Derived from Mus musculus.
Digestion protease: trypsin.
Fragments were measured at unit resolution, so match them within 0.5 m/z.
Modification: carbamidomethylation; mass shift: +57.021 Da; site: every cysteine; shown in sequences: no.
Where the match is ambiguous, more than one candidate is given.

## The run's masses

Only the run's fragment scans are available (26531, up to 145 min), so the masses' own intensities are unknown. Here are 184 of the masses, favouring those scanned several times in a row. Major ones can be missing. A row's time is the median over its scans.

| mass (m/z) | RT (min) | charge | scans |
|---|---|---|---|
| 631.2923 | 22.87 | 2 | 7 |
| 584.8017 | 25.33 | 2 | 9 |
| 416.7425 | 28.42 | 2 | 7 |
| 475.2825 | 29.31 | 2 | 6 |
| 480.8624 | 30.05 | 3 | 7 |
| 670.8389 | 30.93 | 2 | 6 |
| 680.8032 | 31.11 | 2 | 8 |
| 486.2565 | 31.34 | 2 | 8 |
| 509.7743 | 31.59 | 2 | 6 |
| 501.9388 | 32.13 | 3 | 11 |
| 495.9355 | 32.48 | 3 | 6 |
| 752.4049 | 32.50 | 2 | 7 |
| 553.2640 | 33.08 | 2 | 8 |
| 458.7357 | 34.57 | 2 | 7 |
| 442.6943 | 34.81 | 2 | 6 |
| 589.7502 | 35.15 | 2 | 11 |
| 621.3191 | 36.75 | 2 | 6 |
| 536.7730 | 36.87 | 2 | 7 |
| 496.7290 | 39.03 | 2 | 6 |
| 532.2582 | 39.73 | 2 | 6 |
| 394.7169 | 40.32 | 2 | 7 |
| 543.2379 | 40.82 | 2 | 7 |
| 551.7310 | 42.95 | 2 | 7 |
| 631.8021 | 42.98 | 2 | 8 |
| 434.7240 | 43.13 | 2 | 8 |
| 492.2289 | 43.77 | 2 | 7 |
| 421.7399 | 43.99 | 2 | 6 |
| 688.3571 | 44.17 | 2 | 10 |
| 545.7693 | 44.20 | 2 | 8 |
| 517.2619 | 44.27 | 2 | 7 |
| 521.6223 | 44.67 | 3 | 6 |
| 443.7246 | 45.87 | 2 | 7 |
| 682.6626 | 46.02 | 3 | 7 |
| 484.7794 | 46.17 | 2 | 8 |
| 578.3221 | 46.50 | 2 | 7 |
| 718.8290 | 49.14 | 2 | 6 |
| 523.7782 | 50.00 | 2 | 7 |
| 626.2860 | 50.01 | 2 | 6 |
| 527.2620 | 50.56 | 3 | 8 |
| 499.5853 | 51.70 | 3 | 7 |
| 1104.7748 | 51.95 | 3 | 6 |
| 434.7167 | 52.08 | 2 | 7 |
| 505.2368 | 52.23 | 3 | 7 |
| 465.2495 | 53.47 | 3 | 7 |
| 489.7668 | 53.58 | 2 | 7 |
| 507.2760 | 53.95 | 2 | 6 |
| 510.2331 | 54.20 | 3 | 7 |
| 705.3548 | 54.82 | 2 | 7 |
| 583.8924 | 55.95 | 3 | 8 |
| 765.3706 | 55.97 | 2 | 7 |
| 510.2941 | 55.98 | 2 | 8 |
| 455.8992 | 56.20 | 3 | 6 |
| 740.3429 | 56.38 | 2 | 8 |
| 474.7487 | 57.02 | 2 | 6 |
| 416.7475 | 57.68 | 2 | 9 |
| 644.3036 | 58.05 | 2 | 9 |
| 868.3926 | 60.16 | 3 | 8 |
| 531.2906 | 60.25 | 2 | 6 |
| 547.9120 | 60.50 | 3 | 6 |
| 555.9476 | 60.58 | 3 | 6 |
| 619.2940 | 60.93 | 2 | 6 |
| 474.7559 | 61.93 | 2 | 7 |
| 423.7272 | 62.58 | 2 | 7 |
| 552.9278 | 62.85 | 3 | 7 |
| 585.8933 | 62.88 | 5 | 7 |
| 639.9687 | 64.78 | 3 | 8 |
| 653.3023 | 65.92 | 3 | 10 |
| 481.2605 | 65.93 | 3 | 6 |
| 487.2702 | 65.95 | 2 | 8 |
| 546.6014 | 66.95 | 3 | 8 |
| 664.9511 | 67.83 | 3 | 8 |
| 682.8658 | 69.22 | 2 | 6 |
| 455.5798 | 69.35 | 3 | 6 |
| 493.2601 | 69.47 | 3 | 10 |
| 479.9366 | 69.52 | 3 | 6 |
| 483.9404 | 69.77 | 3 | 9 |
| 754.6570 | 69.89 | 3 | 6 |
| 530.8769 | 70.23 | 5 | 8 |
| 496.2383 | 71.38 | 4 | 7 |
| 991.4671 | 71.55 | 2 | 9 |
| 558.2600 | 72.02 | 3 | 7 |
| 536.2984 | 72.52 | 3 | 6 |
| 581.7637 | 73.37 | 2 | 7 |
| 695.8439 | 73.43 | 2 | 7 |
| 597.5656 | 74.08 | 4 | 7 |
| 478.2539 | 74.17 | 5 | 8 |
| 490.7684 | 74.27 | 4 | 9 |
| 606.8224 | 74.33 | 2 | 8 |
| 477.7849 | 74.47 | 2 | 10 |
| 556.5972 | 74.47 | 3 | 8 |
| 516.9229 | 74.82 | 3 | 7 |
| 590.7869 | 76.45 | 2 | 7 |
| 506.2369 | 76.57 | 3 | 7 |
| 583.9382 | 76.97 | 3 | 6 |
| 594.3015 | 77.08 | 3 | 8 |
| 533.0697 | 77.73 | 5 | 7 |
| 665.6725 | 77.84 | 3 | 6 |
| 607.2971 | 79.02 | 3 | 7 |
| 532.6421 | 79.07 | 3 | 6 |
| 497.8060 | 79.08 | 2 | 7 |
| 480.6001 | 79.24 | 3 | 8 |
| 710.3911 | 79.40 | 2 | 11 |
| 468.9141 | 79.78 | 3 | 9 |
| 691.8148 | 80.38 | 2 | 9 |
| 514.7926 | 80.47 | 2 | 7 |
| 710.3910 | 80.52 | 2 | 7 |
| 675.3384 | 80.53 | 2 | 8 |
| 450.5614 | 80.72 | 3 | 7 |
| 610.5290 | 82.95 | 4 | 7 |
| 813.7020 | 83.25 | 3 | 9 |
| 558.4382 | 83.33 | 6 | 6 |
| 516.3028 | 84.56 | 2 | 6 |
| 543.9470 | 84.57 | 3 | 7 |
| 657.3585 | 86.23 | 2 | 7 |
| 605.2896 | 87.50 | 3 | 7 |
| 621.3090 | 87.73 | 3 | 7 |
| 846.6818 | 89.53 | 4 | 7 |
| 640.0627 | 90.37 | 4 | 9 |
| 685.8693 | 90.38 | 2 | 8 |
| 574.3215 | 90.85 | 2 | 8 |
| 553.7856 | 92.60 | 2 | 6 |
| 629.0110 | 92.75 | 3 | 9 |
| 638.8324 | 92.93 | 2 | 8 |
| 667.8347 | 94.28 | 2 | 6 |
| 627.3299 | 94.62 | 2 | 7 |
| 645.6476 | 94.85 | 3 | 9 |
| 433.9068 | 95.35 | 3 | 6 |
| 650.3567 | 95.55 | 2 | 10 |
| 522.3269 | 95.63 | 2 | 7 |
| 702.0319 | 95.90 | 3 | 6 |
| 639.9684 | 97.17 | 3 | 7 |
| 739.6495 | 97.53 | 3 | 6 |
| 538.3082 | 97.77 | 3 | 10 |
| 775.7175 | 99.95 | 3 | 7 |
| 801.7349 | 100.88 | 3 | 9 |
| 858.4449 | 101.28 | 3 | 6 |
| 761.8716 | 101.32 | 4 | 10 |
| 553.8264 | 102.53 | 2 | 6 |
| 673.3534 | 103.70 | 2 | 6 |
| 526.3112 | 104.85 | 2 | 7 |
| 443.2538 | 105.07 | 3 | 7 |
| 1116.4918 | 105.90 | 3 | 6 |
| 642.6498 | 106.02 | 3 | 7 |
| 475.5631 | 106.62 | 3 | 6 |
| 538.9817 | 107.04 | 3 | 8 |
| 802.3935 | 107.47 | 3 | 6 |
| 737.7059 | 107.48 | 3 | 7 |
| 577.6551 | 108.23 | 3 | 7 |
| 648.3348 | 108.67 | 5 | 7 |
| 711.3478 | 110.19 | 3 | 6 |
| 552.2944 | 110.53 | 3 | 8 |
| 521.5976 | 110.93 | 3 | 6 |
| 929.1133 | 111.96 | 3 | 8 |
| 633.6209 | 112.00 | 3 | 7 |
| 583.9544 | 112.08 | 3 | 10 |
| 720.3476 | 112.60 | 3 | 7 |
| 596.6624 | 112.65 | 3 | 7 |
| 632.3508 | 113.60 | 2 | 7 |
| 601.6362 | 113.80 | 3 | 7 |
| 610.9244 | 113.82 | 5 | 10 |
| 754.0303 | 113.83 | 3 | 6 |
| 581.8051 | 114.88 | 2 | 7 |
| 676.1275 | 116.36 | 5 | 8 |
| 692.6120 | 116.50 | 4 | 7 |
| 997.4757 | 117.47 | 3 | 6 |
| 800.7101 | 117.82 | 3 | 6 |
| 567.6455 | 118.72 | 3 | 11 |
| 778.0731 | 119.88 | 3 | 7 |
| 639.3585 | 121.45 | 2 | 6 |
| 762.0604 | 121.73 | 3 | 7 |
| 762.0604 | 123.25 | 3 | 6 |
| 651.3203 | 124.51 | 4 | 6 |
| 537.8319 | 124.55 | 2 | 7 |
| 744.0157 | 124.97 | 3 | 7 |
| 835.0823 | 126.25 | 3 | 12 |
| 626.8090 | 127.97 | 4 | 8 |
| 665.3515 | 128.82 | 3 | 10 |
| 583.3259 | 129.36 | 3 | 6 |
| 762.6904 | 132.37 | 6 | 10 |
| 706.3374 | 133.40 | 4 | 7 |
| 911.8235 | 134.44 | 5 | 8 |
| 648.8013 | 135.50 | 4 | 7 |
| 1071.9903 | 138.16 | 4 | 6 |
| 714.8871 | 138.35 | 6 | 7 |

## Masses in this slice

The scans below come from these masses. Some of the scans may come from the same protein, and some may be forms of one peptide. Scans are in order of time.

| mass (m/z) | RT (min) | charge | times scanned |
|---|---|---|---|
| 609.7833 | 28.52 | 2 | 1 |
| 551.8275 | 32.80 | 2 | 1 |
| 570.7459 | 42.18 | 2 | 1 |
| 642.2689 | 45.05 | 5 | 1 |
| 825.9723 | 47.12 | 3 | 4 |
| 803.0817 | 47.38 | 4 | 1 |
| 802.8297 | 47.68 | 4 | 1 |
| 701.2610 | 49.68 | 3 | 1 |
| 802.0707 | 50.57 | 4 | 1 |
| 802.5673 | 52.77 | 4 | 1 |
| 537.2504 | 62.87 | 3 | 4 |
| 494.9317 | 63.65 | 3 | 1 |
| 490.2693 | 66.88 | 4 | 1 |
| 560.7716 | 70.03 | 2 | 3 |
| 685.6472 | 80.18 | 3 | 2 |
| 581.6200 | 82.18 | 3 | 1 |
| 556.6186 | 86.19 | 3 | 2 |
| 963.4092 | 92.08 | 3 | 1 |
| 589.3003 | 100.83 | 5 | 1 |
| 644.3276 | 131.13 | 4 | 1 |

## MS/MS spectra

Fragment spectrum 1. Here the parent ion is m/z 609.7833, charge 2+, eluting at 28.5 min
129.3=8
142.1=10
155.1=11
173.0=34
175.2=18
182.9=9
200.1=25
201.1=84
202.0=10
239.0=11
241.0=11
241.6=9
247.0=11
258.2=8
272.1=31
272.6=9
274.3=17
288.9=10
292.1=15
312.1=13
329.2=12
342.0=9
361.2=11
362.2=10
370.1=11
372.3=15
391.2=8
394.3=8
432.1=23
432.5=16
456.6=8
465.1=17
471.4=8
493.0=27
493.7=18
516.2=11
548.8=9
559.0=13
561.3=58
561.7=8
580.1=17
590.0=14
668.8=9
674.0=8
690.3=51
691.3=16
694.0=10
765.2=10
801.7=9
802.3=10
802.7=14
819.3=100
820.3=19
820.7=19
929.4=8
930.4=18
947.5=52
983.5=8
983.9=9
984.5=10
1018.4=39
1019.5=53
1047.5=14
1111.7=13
Match: AEAQEEEASVR 99%
Marked peaks: 175.2 [y1] | 274.3 [y2] | 361.2 [y3] | 432.1 [y4] | 561.3 [y5] | 690.3 [y6] | 819.3 [y7] | 947.5 [y8] | 1018.4 [y9] | 201.1 [b2] | 272.1 [b3] | 802.3 [y7-17] | 929.4 [y8-18] | 930.4 [y8-17] | 182.9 [b2-18] | 173.0 [a2] | 372.3 [a4] | 691.3 [y6 isotope] | 820.3 [y7 isotope]

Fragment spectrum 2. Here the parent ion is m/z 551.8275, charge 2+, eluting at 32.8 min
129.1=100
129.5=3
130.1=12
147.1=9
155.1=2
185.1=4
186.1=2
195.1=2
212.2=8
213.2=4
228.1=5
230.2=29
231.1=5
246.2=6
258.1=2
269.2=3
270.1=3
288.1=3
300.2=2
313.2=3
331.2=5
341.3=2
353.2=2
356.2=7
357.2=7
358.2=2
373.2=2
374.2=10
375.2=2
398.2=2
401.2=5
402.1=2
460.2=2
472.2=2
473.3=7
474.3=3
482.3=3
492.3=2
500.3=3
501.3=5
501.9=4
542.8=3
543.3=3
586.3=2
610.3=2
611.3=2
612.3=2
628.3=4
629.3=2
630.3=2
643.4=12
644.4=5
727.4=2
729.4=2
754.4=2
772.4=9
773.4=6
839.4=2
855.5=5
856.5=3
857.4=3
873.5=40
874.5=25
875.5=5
Match: TKTEGLVQVK 99%
Marked peaks: 147.1 [y1] | 246.2 [y2] | 374.2 [y3] | 473.3 [y4] | 586.3 [y5] | 643.4 [y6] | 772.4 [y7] | 873.5 [y8] | 501.3 [y9^2] | 230.2 [b2] | 331.2 [b3] | 630.3 [b6] | 729.4 [b7] | 129.1 [y1-18] | 356.2 [y3-18] | 357.2 [y3-17] | 855.5 [y8-18] | 212.2 [b2-18] | 313.2 [b3-18] | 500.3 [b5-17] | 612.3 [b6-18] | 358.2 [y3-17 isotope] | 375.2 [y3 isotope] | 474.3 [y4 isotope] | 644.4 [y6 isotope] | 773.4 [y7 isotope] | 874.5 [y8 isotope]

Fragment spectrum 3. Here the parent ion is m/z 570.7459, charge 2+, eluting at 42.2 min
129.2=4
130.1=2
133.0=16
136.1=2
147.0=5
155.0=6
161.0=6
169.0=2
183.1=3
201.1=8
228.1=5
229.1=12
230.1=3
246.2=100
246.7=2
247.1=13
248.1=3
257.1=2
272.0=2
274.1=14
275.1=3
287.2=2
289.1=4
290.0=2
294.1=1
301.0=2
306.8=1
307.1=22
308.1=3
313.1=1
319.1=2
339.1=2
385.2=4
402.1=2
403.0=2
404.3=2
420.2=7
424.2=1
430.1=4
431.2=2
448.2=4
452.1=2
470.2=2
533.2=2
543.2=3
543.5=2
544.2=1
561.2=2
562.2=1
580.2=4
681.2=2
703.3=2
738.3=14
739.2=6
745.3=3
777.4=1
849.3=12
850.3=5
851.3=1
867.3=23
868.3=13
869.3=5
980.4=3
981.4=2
Match: CIEGTCICK 99%
Marked peaks: 147.0 [y1] | 307.1 [y2] | 420.2 [y3] | 580.2 [y4] | 738.3 [y6] | 867.3 [y7] | 980.4 [y8] | 274.1 [b2] | 561.2 [b5] | 129.2 [y1-18] | 289.1 [y2-18] | 849.3 [y7-18] | 385.2 [b3-18] | 543.2 [b5-18] | 133.0 [a1] | 246.2 [a2] | 739.2 [y6 isotope] | 868.3 [y7 isotope] | 981.4 [y8 isotope]

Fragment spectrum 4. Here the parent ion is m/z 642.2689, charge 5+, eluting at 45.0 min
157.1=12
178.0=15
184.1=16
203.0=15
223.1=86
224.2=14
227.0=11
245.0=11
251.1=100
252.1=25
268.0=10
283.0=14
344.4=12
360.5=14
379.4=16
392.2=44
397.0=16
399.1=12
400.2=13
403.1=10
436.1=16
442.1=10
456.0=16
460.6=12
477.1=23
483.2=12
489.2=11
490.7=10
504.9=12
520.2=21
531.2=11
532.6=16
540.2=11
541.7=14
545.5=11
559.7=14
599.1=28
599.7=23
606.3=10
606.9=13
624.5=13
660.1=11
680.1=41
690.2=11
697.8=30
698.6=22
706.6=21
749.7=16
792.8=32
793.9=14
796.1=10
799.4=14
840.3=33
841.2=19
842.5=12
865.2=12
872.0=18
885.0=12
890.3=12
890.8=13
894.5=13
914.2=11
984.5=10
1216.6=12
Match: HIPQEKACNGVNDCGDQSDELCCKGCR 99%
Marked peaks: 392.2 [y3] | 520.2 [y4] | 680.1 [y5] | 840.3 [y6] | 541.7 [y8^2] | 792.8 [y13^2] | 251.1 [b2] | 157.1 [y1-18] | 1216.6 [b11-18] | 223.1 [a2] | 841.2 [y6 isotope]

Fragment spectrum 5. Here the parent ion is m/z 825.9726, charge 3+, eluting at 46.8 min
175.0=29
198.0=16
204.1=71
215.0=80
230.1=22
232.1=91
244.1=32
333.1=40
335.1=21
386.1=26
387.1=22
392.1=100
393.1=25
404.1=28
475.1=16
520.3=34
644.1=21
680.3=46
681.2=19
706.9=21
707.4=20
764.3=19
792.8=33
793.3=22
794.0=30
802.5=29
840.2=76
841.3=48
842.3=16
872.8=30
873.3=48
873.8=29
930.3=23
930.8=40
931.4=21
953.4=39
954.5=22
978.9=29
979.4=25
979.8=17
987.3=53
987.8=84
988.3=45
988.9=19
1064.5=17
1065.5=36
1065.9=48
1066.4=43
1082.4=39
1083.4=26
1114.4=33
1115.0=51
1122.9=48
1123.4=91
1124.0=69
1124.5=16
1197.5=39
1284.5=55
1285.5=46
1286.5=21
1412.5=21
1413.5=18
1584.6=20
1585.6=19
Against scan 4, this peptide measures about 731.41 Da lighter. Shared peaks include that scan's y3, y4, y5, y6 and y13^2.
Match: ACN[Deamidated]GVNDCGDQSDELCCKGCR 98%
Marked peaks: 175.0 [y1] | 335.1 [y2] | 392.1 [y3] | 520.3 [y4] | 680.3 [y5] | 840.2 [y6] | 953.4 [y7] | 1082.4 [y8] | 1197.5 [y9] | 1284.5 [y10] | 1412.5 [y11] | 706.9 [y11^2] | 764.3 [y12^2] | 1584.6 [y13] | 792.8 [y13^2] | 873.3 [y14^2] | 930.8 [y15^2] | 987.8 [y16^2] | 1065.5 [y18^2] | 1122.9 [y19^2] | 802.5 [y20^3] | 232.1 [b2] | 404.1 [b4] | 978.9 [b17^2] | 386.1 [b4-18] | 204.1 [a2] | 475.1 [a5 or b9^2] | 1064.5 [y8-18 or b10] | 393.1 [y3 isotope] | 681.2 [y5 isotope] | 841.3 [y6 isotope] | 954.5 [y7 isotope] | 1083.4 [y8 isotope] | 1285.5 [y10 isotope] | 1413.5 [y11 isotope] | 1585.6 [y13 isotope]

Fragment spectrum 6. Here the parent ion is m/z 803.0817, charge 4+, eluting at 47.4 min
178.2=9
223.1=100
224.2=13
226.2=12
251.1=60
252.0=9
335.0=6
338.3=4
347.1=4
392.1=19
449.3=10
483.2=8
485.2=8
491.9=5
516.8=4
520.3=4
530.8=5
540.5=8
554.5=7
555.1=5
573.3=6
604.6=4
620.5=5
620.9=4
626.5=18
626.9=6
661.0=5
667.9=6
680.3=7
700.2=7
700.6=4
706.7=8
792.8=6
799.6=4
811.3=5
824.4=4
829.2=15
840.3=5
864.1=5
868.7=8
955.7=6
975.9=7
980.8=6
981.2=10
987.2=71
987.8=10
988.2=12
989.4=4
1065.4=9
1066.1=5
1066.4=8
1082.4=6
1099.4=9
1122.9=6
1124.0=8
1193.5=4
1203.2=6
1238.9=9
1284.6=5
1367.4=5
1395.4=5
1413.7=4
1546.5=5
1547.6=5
Match: HIPQEKACN[Deamidated]GVNDCGDQSDELCCKGCR as its M+1 isotope 75% / HIPQEKACNGVN[Deamidated]DCGDQSDELCCKGCR as its M+1 isotope 10%
Marked peaks, taking the likeliest candidate: 335.0 [y2] | 392.1 [y3] | 520.3 [y4] | 680.3 [y5] | 840.3 [y6] | 1082.4 [y8] | 1284.6 [y10] | 706.7 [y11^2] | 792.8 [y13^2] | 987.8 [y16^2] | 1122.9 [y19^2] | 1203.2 [y20^2] | 1238.9 [y21^2] | 251.1 [b2] | 540.5 [b9^2] | 223.1 [a2] | 1065.4 [y18^2 or y8-17]

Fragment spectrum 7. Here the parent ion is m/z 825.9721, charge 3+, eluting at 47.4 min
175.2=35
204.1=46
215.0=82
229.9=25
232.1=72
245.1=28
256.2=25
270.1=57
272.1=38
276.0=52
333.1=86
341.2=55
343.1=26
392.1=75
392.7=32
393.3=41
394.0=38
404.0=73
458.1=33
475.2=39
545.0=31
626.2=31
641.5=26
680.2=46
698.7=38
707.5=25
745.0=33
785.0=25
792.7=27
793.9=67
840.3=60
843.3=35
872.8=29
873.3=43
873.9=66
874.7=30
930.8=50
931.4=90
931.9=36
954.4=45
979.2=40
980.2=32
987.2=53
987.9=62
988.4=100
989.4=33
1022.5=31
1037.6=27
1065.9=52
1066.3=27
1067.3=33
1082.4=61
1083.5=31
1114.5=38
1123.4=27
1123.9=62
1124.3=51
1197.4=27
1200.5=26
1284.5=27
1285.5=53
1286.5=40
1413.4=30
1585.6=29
Match: ACN[Deamidated]GVNDCGDQSDELCCKGCR 45% / ACNGVNDCGDQ[Deamidated]SDELCCKGCR 35% / ACNGVN[Deamidated]DCGDQSDELCCKGCR 10%
Positional isomers that this scan does not fully resolve.
Marked peaks, taking the likeliest candidate: 175.2 [y1] | 392.1 [y3] | 680.2 [y5] | 840.3 [y6] | 1082.4 [y8] | 1197.4 [y9] | 1284.5 [y10] | 792.7 [y13^2] | 873.3 [y14^2] | 930.8 [y15^2] | 987.9 [y16^2] | 1123.4 [y19^2] | 232.1 [b2] | 404.0 [b4] | 979.2 [b17^2] | 204.1 [a2] | 1083.5 [y8 isotope]

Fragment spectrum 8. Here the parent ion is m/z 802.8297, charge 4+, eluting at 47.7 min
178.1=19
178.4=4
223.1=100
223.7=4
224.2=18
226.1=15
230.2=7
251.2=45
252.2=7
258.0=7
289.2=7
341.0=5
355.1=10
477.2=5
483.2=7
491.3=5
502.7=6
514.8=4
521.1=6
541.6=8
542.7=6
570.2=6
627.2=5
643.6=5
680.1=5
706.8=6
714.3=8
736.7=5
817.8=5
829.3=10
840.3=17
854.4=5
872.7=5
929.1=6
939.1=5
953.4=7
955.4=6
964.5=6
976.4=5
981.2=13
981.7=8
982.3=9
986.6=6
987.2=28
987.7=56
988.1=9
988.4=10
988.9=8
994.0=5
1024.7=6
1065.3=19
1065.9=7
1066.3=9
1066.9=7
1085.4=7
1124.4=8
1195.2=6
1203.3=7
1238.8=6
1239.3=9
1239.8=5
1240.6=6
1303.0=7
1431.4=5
Relative to scan 5, this peptide measures about 732.39 Da heavier. The peaks in common include scan 5's y6, y7, y11^2 and y16^2. Moved by the same mass: that scan's b2 to 964.5 (b8 here).
Match: HIPQEKACN[Deamidated]GVNDCGDQSDELCCKGCR 75% / HIPQEKACNGVN[Deamidated]DCGDQSDELCCKGCR 10%
Positional isomers that this scan does not fully resolve.
Marked peaks, taking the likeliest candidate: 840.3 [y6] | 953.4 [y7] | 477.2 [y7^2] | 706.8 [y11^2] | 872.7 [y14^2] | 987.7 [y16^2] | 251.2 [b2] | 964.5 [b8] | 223.1 [a2] | 981.2 [y25-18^3 or y25-17^3] | 1065.3 [y18^2 or y8-17]

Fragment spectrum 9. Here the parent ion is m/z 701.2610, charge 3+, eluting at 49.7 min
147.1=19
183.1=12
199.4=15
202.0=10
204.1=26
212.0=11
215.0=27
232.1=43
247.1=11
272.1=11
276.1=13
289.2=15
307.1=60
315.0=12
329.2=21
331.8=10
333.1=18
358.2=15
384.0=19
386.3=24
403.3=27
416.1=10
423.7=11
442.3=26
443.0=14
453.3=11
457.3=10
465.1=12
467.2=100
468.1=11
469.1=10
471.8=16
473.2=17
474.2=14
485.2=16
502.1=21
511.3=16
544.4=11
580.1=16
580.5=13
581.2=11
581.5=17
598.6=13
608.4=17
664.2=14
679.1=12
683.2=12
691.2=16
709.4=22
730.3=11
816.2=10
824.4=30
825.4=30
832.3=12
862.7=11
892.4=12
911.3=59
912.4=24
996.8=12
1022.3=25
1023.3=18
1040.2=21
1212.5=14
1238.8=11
Match: ACNGVNDCGDQSDELCCK 99%
Marked peaks: 147.1 [y1] | 307.1 [y2] | 467.2 [y3] | 709.4 [y5] | 824.4 [y6] | 911.3 [y7] | 232.1 [b2] | 502.1 [b5] | 691.2 [y5-18] | 485.2 [b5-17] | 204.1 [a2] | 468.1 [y3 isotope] | 912.4 [y7 isotope]

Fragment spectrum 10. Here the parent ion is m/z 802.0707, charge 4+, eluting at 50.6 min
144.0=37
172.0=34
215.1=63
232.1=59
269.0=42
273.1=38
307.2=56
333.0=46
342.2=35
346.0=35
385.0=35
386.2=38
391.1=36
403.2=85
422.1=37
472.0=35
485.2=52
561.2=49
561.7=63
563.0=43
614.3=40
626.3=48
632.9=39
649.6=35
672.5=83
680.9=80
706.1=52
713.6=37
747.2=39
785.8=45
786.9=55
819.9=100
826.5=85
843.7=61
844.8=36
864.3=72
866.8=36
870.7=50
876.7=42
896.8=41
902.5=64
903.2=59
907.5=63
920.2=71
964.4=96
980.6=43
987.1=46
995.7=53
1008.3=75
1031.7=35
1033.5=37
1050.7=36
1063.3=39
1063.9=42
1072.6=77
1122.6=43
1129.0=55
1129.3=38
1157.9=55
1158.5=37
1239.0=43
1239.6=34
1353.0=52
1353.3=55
Match: ACNGVNDCGDQSDELCCKGCRGNASLCK 99%
Marked peaks: 307.2 [y2] | 1122.6 [y10] | 964.4 [y16^2] | 1008.3 [y17^2] | 1158.5 [y20^2] | 864.3 [y22^3] | 1353.0 [y23^2] | 232.1 [b2] | 403.2 [b4] | 1063.3 [b10]

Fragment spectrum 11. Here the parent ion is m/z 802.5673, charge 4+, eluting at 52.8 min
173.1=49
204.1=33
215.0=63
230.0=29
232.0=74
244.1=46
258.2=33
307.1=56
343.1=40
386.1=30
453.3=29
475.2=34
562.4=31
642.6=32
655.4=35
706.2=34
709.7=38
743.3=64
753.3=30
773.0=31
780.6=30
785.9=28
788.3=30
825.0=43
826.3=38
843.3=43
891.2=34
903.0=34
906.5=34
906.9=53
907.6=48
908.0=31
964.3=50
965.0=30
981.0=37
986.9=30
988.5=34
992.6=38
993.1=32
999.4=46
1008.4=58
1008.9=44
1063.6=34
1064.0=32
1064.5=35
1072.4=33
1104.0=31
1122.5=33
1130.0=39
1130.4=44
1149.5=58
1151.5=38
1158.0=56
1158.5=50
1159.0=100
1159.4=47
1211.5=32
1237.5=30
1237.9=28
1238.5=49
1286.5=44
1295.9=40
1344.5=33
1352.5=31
Match: ACNGVNDCGDQSDELCCKGCRGN[Deamidated]ASLCK as its M+1 isotope 80%
Marked peaks: 307.1 [y2] | 906.5 [y8] | 843.3 [y14^2] | 907.6 [y15^2] | 965.0 [y16^2] | 1008.4 [y17^2] | 1072.4 [y18^2] | 1130.4 [y19^2] | 1159.0 [y20^2] | 1238.5 [y21^2] | 1295.9 [y22^2] | 992.6 [y26^3] | 232.0 [b2] | 891.2 [b8] | 386.1 [b4-17] | 204.1 [a2] | 562.4 [y14^3 or y10^2]

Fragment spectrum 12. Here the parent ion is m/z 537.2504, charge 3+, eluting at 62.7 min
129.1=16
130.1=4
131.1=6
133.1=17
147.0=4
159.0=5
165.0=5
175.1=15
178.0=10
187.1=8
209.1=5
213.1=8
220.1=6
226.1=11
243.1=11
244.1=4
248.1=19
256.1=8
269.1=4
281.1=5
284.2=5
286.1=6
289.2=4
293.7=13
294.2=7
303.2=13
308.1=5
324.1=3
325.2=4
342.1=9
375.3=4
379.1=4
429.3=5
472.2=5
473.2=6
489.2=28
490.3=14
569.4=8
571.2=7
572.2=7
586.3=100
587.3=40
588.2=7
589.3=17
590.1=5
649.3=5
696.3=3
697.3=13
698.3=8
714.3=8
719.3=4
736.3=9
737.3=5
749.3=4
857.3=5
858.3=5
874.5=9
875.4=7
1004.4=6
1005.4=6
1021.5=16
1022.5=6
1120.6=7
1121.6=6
Match: SCNKVFCQPWQR 99%
Marked peaks: 175.1 [y1] | 303.2 [y2] | 489.2 [y3] | 586.3 [y4] | 293.7 [y4^2] | 714.3 [y5] | 874.5 [y6] | 1021.5 [y7] | 1120.6 [y8] | 248.1 [b2] | 589.3 [b5] | 736.3 [b6] | 569.4 [y4-17] | 696.3 [y5-18] | 697.3 [y5-17] | 1004.4 [y7-17] | 473.2 [b4-17] | 571.2 [b5-18] | 572.2 [b5-17] | 719.3 [b6-17] | 220.1 [a2] | 159.0 [imm. W] | 587.3 [y4 isotope] | 590.1 [b5 isotope] | 737.3 [b6 isotope] | 1022.5 [y7 isotope]

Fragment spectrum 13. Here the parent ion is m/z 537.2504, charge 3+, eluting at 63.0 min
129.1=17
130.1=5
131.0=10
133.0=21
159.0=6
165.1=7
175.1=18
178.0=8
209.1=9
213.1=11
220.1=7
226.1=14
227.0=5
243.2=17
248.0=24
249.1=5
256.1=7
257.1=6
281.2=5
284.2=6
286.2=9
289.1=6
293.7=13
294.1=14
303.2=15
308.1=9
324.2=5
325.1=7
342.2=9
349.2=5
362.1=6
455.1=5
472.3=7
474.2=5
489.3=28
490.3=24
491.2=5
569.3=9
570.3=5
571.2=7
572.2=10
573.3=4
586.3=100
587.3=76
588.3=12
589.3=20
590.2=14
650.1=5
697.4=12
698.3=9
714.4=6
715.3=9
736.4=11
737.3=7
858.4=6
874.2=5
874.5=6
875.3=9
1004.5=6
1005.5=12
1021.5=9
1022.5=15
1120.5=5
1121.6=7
Same precursor as scan 12 and at about the same time. The peaks in common include that scan's y2, y3, y4, y4^2, y5, y6, y7 and y8.
Match: SCNKVFCQPWQR 99%
Marked peaks: 175.1 [y1] | 303.2 [y2] | 489.3 [y3] | 586.3 [y4] | 293.7 [y4^2] | 714.4 [y5] | 874.5 [y6] | 1021.5 [y7] | 1120.5 [y8] | 248.0 [b2] | 362.1 [b3] | 589.3 [b5] | 736.4 [b6] | 1121.6 [b9] | 286.2 [y2-17] | 569.3 [y4-17] | 697.4 [y5-17] | 1004.5 [y7-17] | 571.2 [b5-18] | 572.2 [b5-17] | 220.1 [a2] | 159.0 [imm. W] | 573.3 [b5-17 isotope]

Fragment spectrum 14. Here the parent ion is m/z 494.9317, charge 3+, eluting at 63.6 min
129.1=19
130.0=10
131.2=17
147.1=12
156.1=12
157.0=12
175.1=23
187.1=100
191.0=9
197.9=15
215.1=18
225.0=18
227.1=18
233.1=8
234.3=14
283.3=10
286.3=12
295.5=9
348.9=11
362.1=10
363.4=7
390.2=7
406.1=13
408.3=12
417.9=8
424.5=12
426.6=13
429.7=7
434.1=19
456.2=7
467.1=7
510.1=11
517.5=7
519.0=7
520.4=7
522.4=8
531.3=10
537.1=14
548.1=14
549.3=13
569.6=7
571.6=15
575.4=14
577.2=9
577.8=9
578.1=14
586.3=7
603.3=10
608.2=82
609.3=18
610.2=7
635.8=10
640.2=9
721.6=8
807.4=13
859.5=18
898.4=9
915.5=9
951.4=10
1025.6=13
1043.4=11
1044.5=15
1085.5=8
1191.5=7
Match: TLPQGAGHLAFSQR 99%
Marked peaks: 175.1 [y1] | 390.2 [y3] | 537.1 [y4] | 608.2 [y5] | 721.6 [y6] | 915.5 [y8] | 1043.4 [y10] | 522.4 [y10^2] | 586.3 [y11^2] | 215.1 [b2] | 187.1 [a2] | 609.3 [y5 isotope]

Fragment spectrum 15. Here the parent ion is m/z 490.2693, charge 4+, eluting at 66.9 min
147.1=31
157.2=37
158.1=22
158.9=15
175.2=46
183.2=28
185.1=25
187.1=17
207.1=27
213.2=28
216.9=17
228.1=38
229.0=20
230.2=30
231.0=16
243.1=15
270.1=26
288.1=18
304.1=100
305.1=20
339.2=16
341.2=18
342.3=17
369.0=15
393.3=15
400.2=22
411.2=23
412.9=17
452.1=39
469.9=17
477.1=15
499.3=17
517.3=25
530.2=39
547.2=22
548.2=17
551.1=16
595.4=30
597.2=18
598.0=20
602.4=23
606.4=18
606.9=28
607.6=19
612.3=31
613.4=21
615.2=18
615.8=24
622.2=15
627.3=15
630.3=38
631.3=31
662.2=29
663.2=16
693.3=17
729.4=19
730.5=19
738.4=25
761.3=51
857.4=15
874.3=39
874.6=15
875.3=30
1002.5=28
Relative to scan 2, the neutral mass is about 855.41 Da heavier. Recurring here: scan 2's b2, b6 and b7. Moved by the same mass: that scan's y1 to 1002.5 (y8 here).
Match: TKTEGLVQVKLVDQDER 99%
Marked peaks: 175.2 [y1] | 304.1 [y2] | 547.2 [y4] | 662.2 [y5] | 761.3 [y6] | 874.3 [y7] | 1002.5 [y8] | 551.1 [y9^2] | 615.8 [y10^2] | 230.2 [b2] | 517.3 [b5] | 630.3 [b6] | 729.4 [b7] | 857.4 [b8] | 499.3 [b5-18] | 612.3 [b6-18] | 469.9 [b9-18^2] | 157.2 [y1-18 or b3-18^2] | 663.2 [y5 isotope]

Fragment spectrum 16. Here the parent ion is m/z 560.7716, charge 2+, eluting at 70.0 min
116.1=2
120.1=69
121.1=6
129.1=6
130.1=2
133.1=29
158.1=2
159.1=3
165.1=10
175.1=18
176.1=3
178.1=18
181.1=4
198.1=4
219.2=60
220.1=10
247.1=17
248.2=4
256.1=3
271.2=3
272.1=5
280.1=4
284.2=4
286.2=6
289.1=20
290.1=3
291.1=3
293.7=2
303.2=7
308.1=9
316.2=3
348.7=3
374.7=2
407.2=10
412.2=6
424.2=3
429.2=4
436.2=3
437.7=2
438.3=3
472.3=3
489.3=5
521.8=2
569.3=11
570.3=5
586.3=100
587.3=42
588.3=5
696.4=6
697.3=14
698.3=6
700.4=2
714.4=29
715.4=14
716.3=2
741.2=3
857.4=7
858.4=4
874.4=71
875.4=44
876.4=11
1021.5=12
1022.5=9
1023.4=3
Relative to scan 12, the neutral mass is about 489.20 Da lighter. The peaks in common include scan 12's y1, y2, y3, y4, y4^2, y5, y6 and y7. Shifted by that mass: that scan's b6 to 247.1 (b2 here).
Match: VFCQPWQR 99%
Marked peaks: 175.1 [y1] | 303.2 [y2] | 489.3 [y3] | 586.3 [y4] | 293.7 [y4^2] | 714.4 [y5] | 874.4 [y6] | 437.7 [y6^2] | 1021.5 [y7] | 247.1 [b2] | 407.2 [b3] | 158.1 [y1-17] | 286.2 [y2-17] | 472.3 [y3-17] | 569.3 [y4-17] | 696.4 [y5-18] | 697.3 [y5-17] | 857.4 [y6-17] | 219.2 [a2] | 120.1 [imm. F] | 159.1 [imm. W] | 570.3 [y4-17 isotope] | 587.3 [y4 isotope] | 698.3 [y5-17 isotope] | 715.4 [y5 isotope] | 858.4 [y6-17 isotope] | 875.4 [y6 isotope] | 1022.5 [y7 isotope]

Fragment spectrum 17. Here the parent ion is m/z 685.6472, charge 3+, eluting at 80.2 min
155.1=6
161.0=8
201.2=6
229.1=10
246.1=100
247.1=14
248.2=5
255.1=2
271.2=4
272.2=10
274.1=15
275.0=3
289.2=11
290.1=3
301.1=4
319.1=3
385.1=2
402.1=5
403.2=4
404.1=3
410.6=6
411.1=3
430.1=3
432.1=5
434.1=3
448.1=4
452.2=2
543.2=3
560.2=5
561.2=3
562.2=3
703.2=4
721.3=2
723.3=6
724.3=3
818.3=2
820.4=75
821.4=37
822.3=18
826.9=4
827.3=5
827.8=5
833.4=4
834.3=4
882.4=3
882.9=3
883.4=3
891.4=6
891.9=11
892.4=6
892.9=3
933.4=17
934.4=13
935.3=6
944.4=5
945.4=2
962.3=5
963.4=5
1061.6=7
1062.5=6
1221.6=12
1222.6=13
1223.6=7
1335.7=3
Compared with scan 3, the neutral mass is about 914.44 Da heavier. Shared peaks include that scan's b2. Moved by the same mass: that scan's y1 to 1061.6 (y8 here), y2 to 1221.6 (y9 here).
Match: CIEGTCICKLPYQCPR 99%
Marked peaks: 272.2 [y2] | 560.2 [y4] | 723.3 [y5] | 820.4 [y6] | 410.6 [y6^2] | 933.4 [y7] | 1061.6 [y8] | 1221.6 [y9] | 826.9 [y13^2] | 891.9 [y14^2] | 274.1 [b2] | 721.3 [b6] | 385.1 [b3-18] | 703.2 [b6-18] | 246.1 [a2] | 724.3 [y5 isotope] | 821.4 [y6 isotope] | 934.4 [y7 isotope]

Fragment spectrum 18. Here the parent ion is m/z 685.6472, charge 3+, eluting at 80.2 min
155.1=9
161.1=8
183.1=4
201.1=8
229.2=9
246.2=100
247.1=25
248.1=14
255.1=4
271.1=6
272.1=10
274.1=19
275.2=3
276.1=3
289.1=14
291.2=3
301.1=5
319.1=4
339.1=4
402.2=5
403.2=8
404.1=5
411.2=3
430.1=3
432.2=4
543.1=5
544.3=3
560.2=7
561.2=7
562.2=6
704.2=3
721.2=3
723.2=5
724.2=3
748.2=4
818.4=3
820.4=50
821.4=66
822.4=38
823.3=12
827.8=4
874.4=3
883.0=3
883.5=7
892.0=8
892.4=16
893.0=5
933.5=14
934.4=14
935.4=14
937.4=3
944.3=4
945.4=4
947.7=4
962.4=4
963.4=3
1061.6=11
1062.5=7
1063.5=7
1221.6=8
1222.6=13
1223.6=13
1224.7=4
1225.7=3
Same precursor as scan 17 and at about the same time. The peaks in common include scan 17's b2, b6, y2, y5, y6, y7, y8 and y9.
Match: CIEGTCICKLPYQCPR 99%
Marked peaks: 272.1 [y2] | 432.2 [y3] | 723.2 [y5] | 820.4 [y6] | 933.5 [y7] | 1061.6 [y8] | 1221.6 [y9] | 274.1 [b2] | 403.2 [b3] | 721.2 [b6] | 892.4 [b14^2] | 255.1 [y2-17] | 246.2 [a2] | 1062.5 [y8 isotope]

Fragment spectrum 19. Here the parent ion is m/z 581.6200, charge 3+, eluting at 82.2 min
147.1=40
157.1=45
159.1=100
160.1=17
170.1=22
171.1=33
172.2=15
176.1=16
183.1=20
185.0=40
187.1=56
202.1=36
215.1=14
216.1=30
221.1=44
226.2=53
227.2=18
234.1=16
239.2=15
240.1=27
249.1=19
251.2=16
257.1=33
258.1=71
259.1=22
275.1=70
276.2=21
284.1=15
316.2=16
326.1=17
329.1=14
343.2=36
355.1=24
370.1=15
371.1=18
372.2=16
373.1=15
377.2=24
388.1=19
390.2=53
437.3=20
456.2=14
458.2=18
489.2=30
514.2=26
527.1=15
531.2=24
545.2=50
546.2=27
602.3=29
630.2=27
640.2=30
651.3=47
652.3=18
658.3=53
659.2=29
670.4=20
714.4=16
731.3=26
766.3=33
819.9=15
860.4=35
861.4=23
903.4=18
Match: SPSASDLPQEELVDQK 99%
Marked peaks: 147.1 [y1] | 275.1 [y2] | 390.2 [y3] | 489.2 [y4] | 602.3 [y5] | 731.3 [y6] | 860.4 [y7] | 185.0 [b2] | 343.2 [b4] | 545.2 [b6] | 658.3 [b7] | 257.1 [y2-18] | 714.4 [y6-17] | 157.1 [a2] | 659.2 [b7 isotope] | 861.4 [y7 isotope]

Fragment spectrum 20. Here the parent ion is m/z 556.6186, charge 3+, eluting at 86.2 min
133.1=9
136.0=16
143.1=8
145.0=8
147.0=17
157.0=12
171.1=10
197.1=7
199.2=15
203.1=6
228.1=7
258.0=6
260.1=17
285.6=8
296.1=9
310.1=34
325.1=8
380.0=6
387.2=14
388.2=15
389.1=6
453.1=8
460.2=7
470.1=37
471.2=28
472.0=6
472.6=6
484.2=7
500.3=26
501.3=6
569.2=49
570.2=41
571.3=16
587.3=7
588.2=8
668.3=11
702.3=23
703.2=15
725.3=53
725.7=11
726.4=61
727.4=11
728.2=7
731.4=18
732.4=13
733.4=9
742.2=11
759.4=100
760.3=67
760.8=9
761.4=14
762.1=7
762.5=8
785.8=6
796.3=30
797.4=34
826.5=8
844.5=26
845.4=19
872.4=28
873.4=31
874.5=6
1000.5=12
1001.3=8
Match: RTELSN[Deamidated]GLAGVVCYK 75%
Marked peaks: 147.0 [y1] | 310.1 [y2] | 470.1 [y3] | 569.2 [y4] | 668.3 [y5] | 725.3 [y6] | 796.3 [y7] | 484.2 [y9^2] | 258.0 [b2] | 387.2 [b3] | 500.3 [b4] | 587.3 [b5] | 702.3 [b6] | 759.4 [b7] | 380.0 [b7^2] | 872.4 [b8] | 1000.5 [b10] | 453.1 [y3-17] | 136.0 [imm. Y] | 501.3 [b4 isotope] | 1001.3 [b10 isotope]

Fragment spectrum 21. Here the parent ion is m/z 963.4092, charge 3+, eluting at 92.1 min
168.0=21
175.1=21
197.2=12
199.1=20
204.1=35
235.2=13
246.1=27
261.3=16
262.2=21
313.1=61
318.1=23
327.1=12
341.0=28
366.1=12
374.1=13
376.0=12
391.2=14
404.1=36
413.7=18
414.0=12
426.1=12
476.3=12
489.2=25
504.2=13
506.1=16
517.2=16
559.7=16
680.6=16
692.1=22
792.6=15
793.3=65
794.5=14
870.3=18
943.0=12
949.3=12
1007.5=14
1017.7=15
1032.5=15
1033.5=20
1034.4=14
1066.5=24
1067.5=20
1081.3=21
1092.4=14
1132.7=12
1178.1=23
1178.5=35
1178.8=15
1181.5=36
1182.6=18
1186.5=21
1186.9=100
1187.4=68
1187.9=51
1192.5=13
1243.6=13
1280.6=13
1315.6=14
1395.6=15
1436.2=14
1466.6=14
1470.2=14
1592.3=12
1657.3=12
Match: SGVCIPDQYKCNGEVDCITGEDESR 99%
Marked peaks: 175.1 [y1] | 262.2 [y2] | 391.2 [y3] | 506.1 [y4] | 318.1 [y5^2] | 793.3 [y7] | 1066.5 [y9] | 1181.5 [y10] | 1280.6 [y11] | 1466.6 [y13] | 1186.9 [y20^2] | 404.1 [b4] | 517.2 [b5] | 1192.5 [b21^2] | 489.2 [y4-17] | 1007.5 [y17-18^2] | 794.5 [y7 isotope] | 1067.5 [y9 isotope] | 1182.6 [y10 isotope]

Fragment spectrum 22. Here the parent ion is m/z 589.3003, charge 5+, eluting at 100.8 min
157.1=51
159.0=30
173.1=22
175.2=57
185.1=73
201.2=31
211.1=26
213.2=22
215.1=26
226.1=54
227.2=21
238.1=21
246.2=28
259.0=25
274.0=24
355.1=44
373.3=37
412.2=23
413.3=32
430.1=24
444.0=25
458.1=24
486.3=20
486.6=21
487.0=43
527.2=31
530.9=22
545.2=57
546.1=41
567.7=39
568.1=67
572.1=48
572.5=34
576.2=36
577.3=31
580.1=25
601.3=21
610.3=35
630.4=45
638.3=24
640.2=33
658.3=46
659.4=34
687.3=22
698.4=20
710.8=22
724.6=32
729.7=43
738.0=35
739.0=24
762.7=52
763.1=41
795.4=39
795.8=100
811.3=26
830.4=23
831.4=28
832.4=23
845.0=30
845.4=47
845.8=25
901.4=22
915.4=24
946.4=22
Against scan 19, this peptide measures about 1199.63 Da heavier. The peaks in common include scan 19's b2, b6 and b7.
Match: SPSASDLPQEELVDQKCLLQKYTHR 99%
Marked peaks: 175.2 [y1] | 413.3 [y3] | 576.2 [y4] | 795.8 [y12^2] | 530.9 [y12^3] | 845.4 [y13^2] | 901.4 [y14^2] | 762.7 [y18^3] | 185.1 [b2] | 430.1 [b5] | 545.2 [b6] | 658.3 [b7] | 412.2 [b5-18] | 527.2 [b6-18] | 157.1 [a2 or y1-18]

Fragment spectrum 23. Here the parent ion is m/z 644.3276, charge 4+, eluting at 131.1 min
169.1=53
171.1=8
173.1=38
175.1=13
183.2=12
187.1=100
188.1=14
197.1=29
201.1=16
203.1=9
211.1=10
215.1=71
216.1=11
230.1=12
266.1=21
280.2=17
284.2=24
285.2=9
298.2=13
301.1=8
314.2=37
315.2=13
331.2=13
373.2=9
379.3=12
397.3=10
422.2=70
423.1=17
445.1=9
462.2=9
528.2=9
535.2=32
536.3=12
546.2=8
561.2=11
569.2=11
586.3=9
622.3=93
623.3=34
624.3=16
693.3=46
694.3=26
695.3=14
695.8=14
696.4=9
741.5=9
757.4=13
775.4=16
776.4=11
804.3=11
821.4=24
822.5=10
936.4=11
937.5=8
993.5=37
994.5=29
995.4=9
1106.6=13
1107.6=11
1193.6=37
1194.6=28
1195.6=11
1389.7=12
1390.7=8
Match: DVVMTQTPLSLPVSLGDQASISCR 99%
Marked peaks: 175.1 [y1] | 422.2 [y3] | 535.2 [y4] | 622.3 [y5] | 693.3 [y6] | 821.4 [y7] | 936.4 [y8] | 993.5 [y9] | 1106.6 [y10] | 1193.6 [y11] | 1389.7 [y13] | 695.8 [y13^2] | 215.1 [b2] | 314.2 [b3] | 445.1 [b4] | 546.2 [b5] | 775.4 [b7] | 197.1 [b2-18] | 528.2 [b5-18] | 757.4 [b7-18] | 187.1 [a2] | 423.1 [y3 isotope] | 536.3 [y4 isotope] | 623.3 [y5 isotope] | 694.3 [y6 isotope] | 822.5 [y7 isotope] | 937.5 [y8 isotope] | 994.5 [y9 isotope] | 1107.6 [y10 isotope] | 1194.6 [y11 isotope] | 1390.7 [y13 isotope]

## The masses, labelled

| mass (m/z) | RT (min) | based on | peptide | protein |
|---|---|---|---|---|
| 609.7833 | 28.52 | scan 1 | AEAQEEEASVR | Wdr46 |
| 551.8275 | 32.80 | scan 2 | TKTEGLVQVK | Cfi |
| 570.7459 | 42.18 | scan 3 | CIEGTCICK | Cfi |
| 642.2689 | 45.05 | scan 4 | HIPQEKACNGVNDCGDQSDELCCKGCR | Cfi |
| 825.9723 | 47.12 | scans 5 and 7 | ACN[Deamidated]GVNDCGDQSDELCCKGCR | Cfi |
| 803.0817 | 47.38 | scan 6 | HIPQEKACN[Deamidated]GVNDCGDQSDELCCKGCR as its M+1 isotope (uncertain) | Cfi |
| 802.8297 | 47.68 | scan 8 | HIPQEKACN[Deamidated]GVNDCGDQSDELCCKGCR (site uncertain) | Cfi |
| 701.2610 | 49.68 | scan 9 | ACNGVNDCGDQSDELCCK | Cfi |
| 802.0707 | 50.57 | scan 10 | ACNGVNDCGDQSDELCCKGCRGNASLCK | Cfi |
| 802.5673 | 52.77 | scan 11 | ACNGVNDCGDQSDELCCKGCRGN[Deamidated]ASLCK as its M+1 isotope (uncertain) | Cfi, if the peptide is right |
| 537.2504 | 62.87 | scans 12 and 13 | SCNKVFCQPWQR | Cfi |
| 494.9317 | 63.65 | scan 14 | TLPQGAGHLAFSQR | Wdr46 |
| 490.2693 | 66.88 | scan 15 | TKTEGLVQVKLVDQDER | Cfi |
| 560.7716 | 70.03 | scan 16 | VFCQPWQR | Cfi |
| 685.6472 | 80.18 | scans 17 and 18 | CIEGTCICKLPYQCPR | Cfi |
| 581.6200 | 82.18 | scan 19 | SPSASDLPQEELVDQK | Cfi |
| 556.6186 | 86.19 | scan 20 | RTELSN[Deamidated]GLAGVVCYK (uncertain) | Cfi, if the peptide is right |
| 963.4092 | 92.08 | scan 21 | SGVCIPDQYKCNGEVDCITGEDESR | Cfi |
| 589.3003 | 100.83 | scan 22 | SPSASDLPQEELVDQKCLLQKYTHR | Cfi |
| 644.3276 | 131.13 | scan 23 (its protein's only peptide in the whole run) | DVVMTQTPLSLPVSLGDQASISCR | Ig kappa chain V-II region 26-10 (P01631) (rests on one peptide) |

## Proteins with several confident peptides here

- Scans 1 and 14: 2 peptides of WD repeat-containing protein 46 (Wdr46, Q9Z0H1). These scans cover residues 134-144 and 398-411 of its 622 residues.
- Scans 2, 3, 4, 5, 6, 7, 8, 9, 10, 12, 13, 15, 16, 17, 18, 19, 21 and 22: 13 peptides of Complement factor I (Cfi, Q61129). These scans cover residues 20-72, 124-140 and 239-297 of its 603 residues. Scans 11 and 20 may belong here too.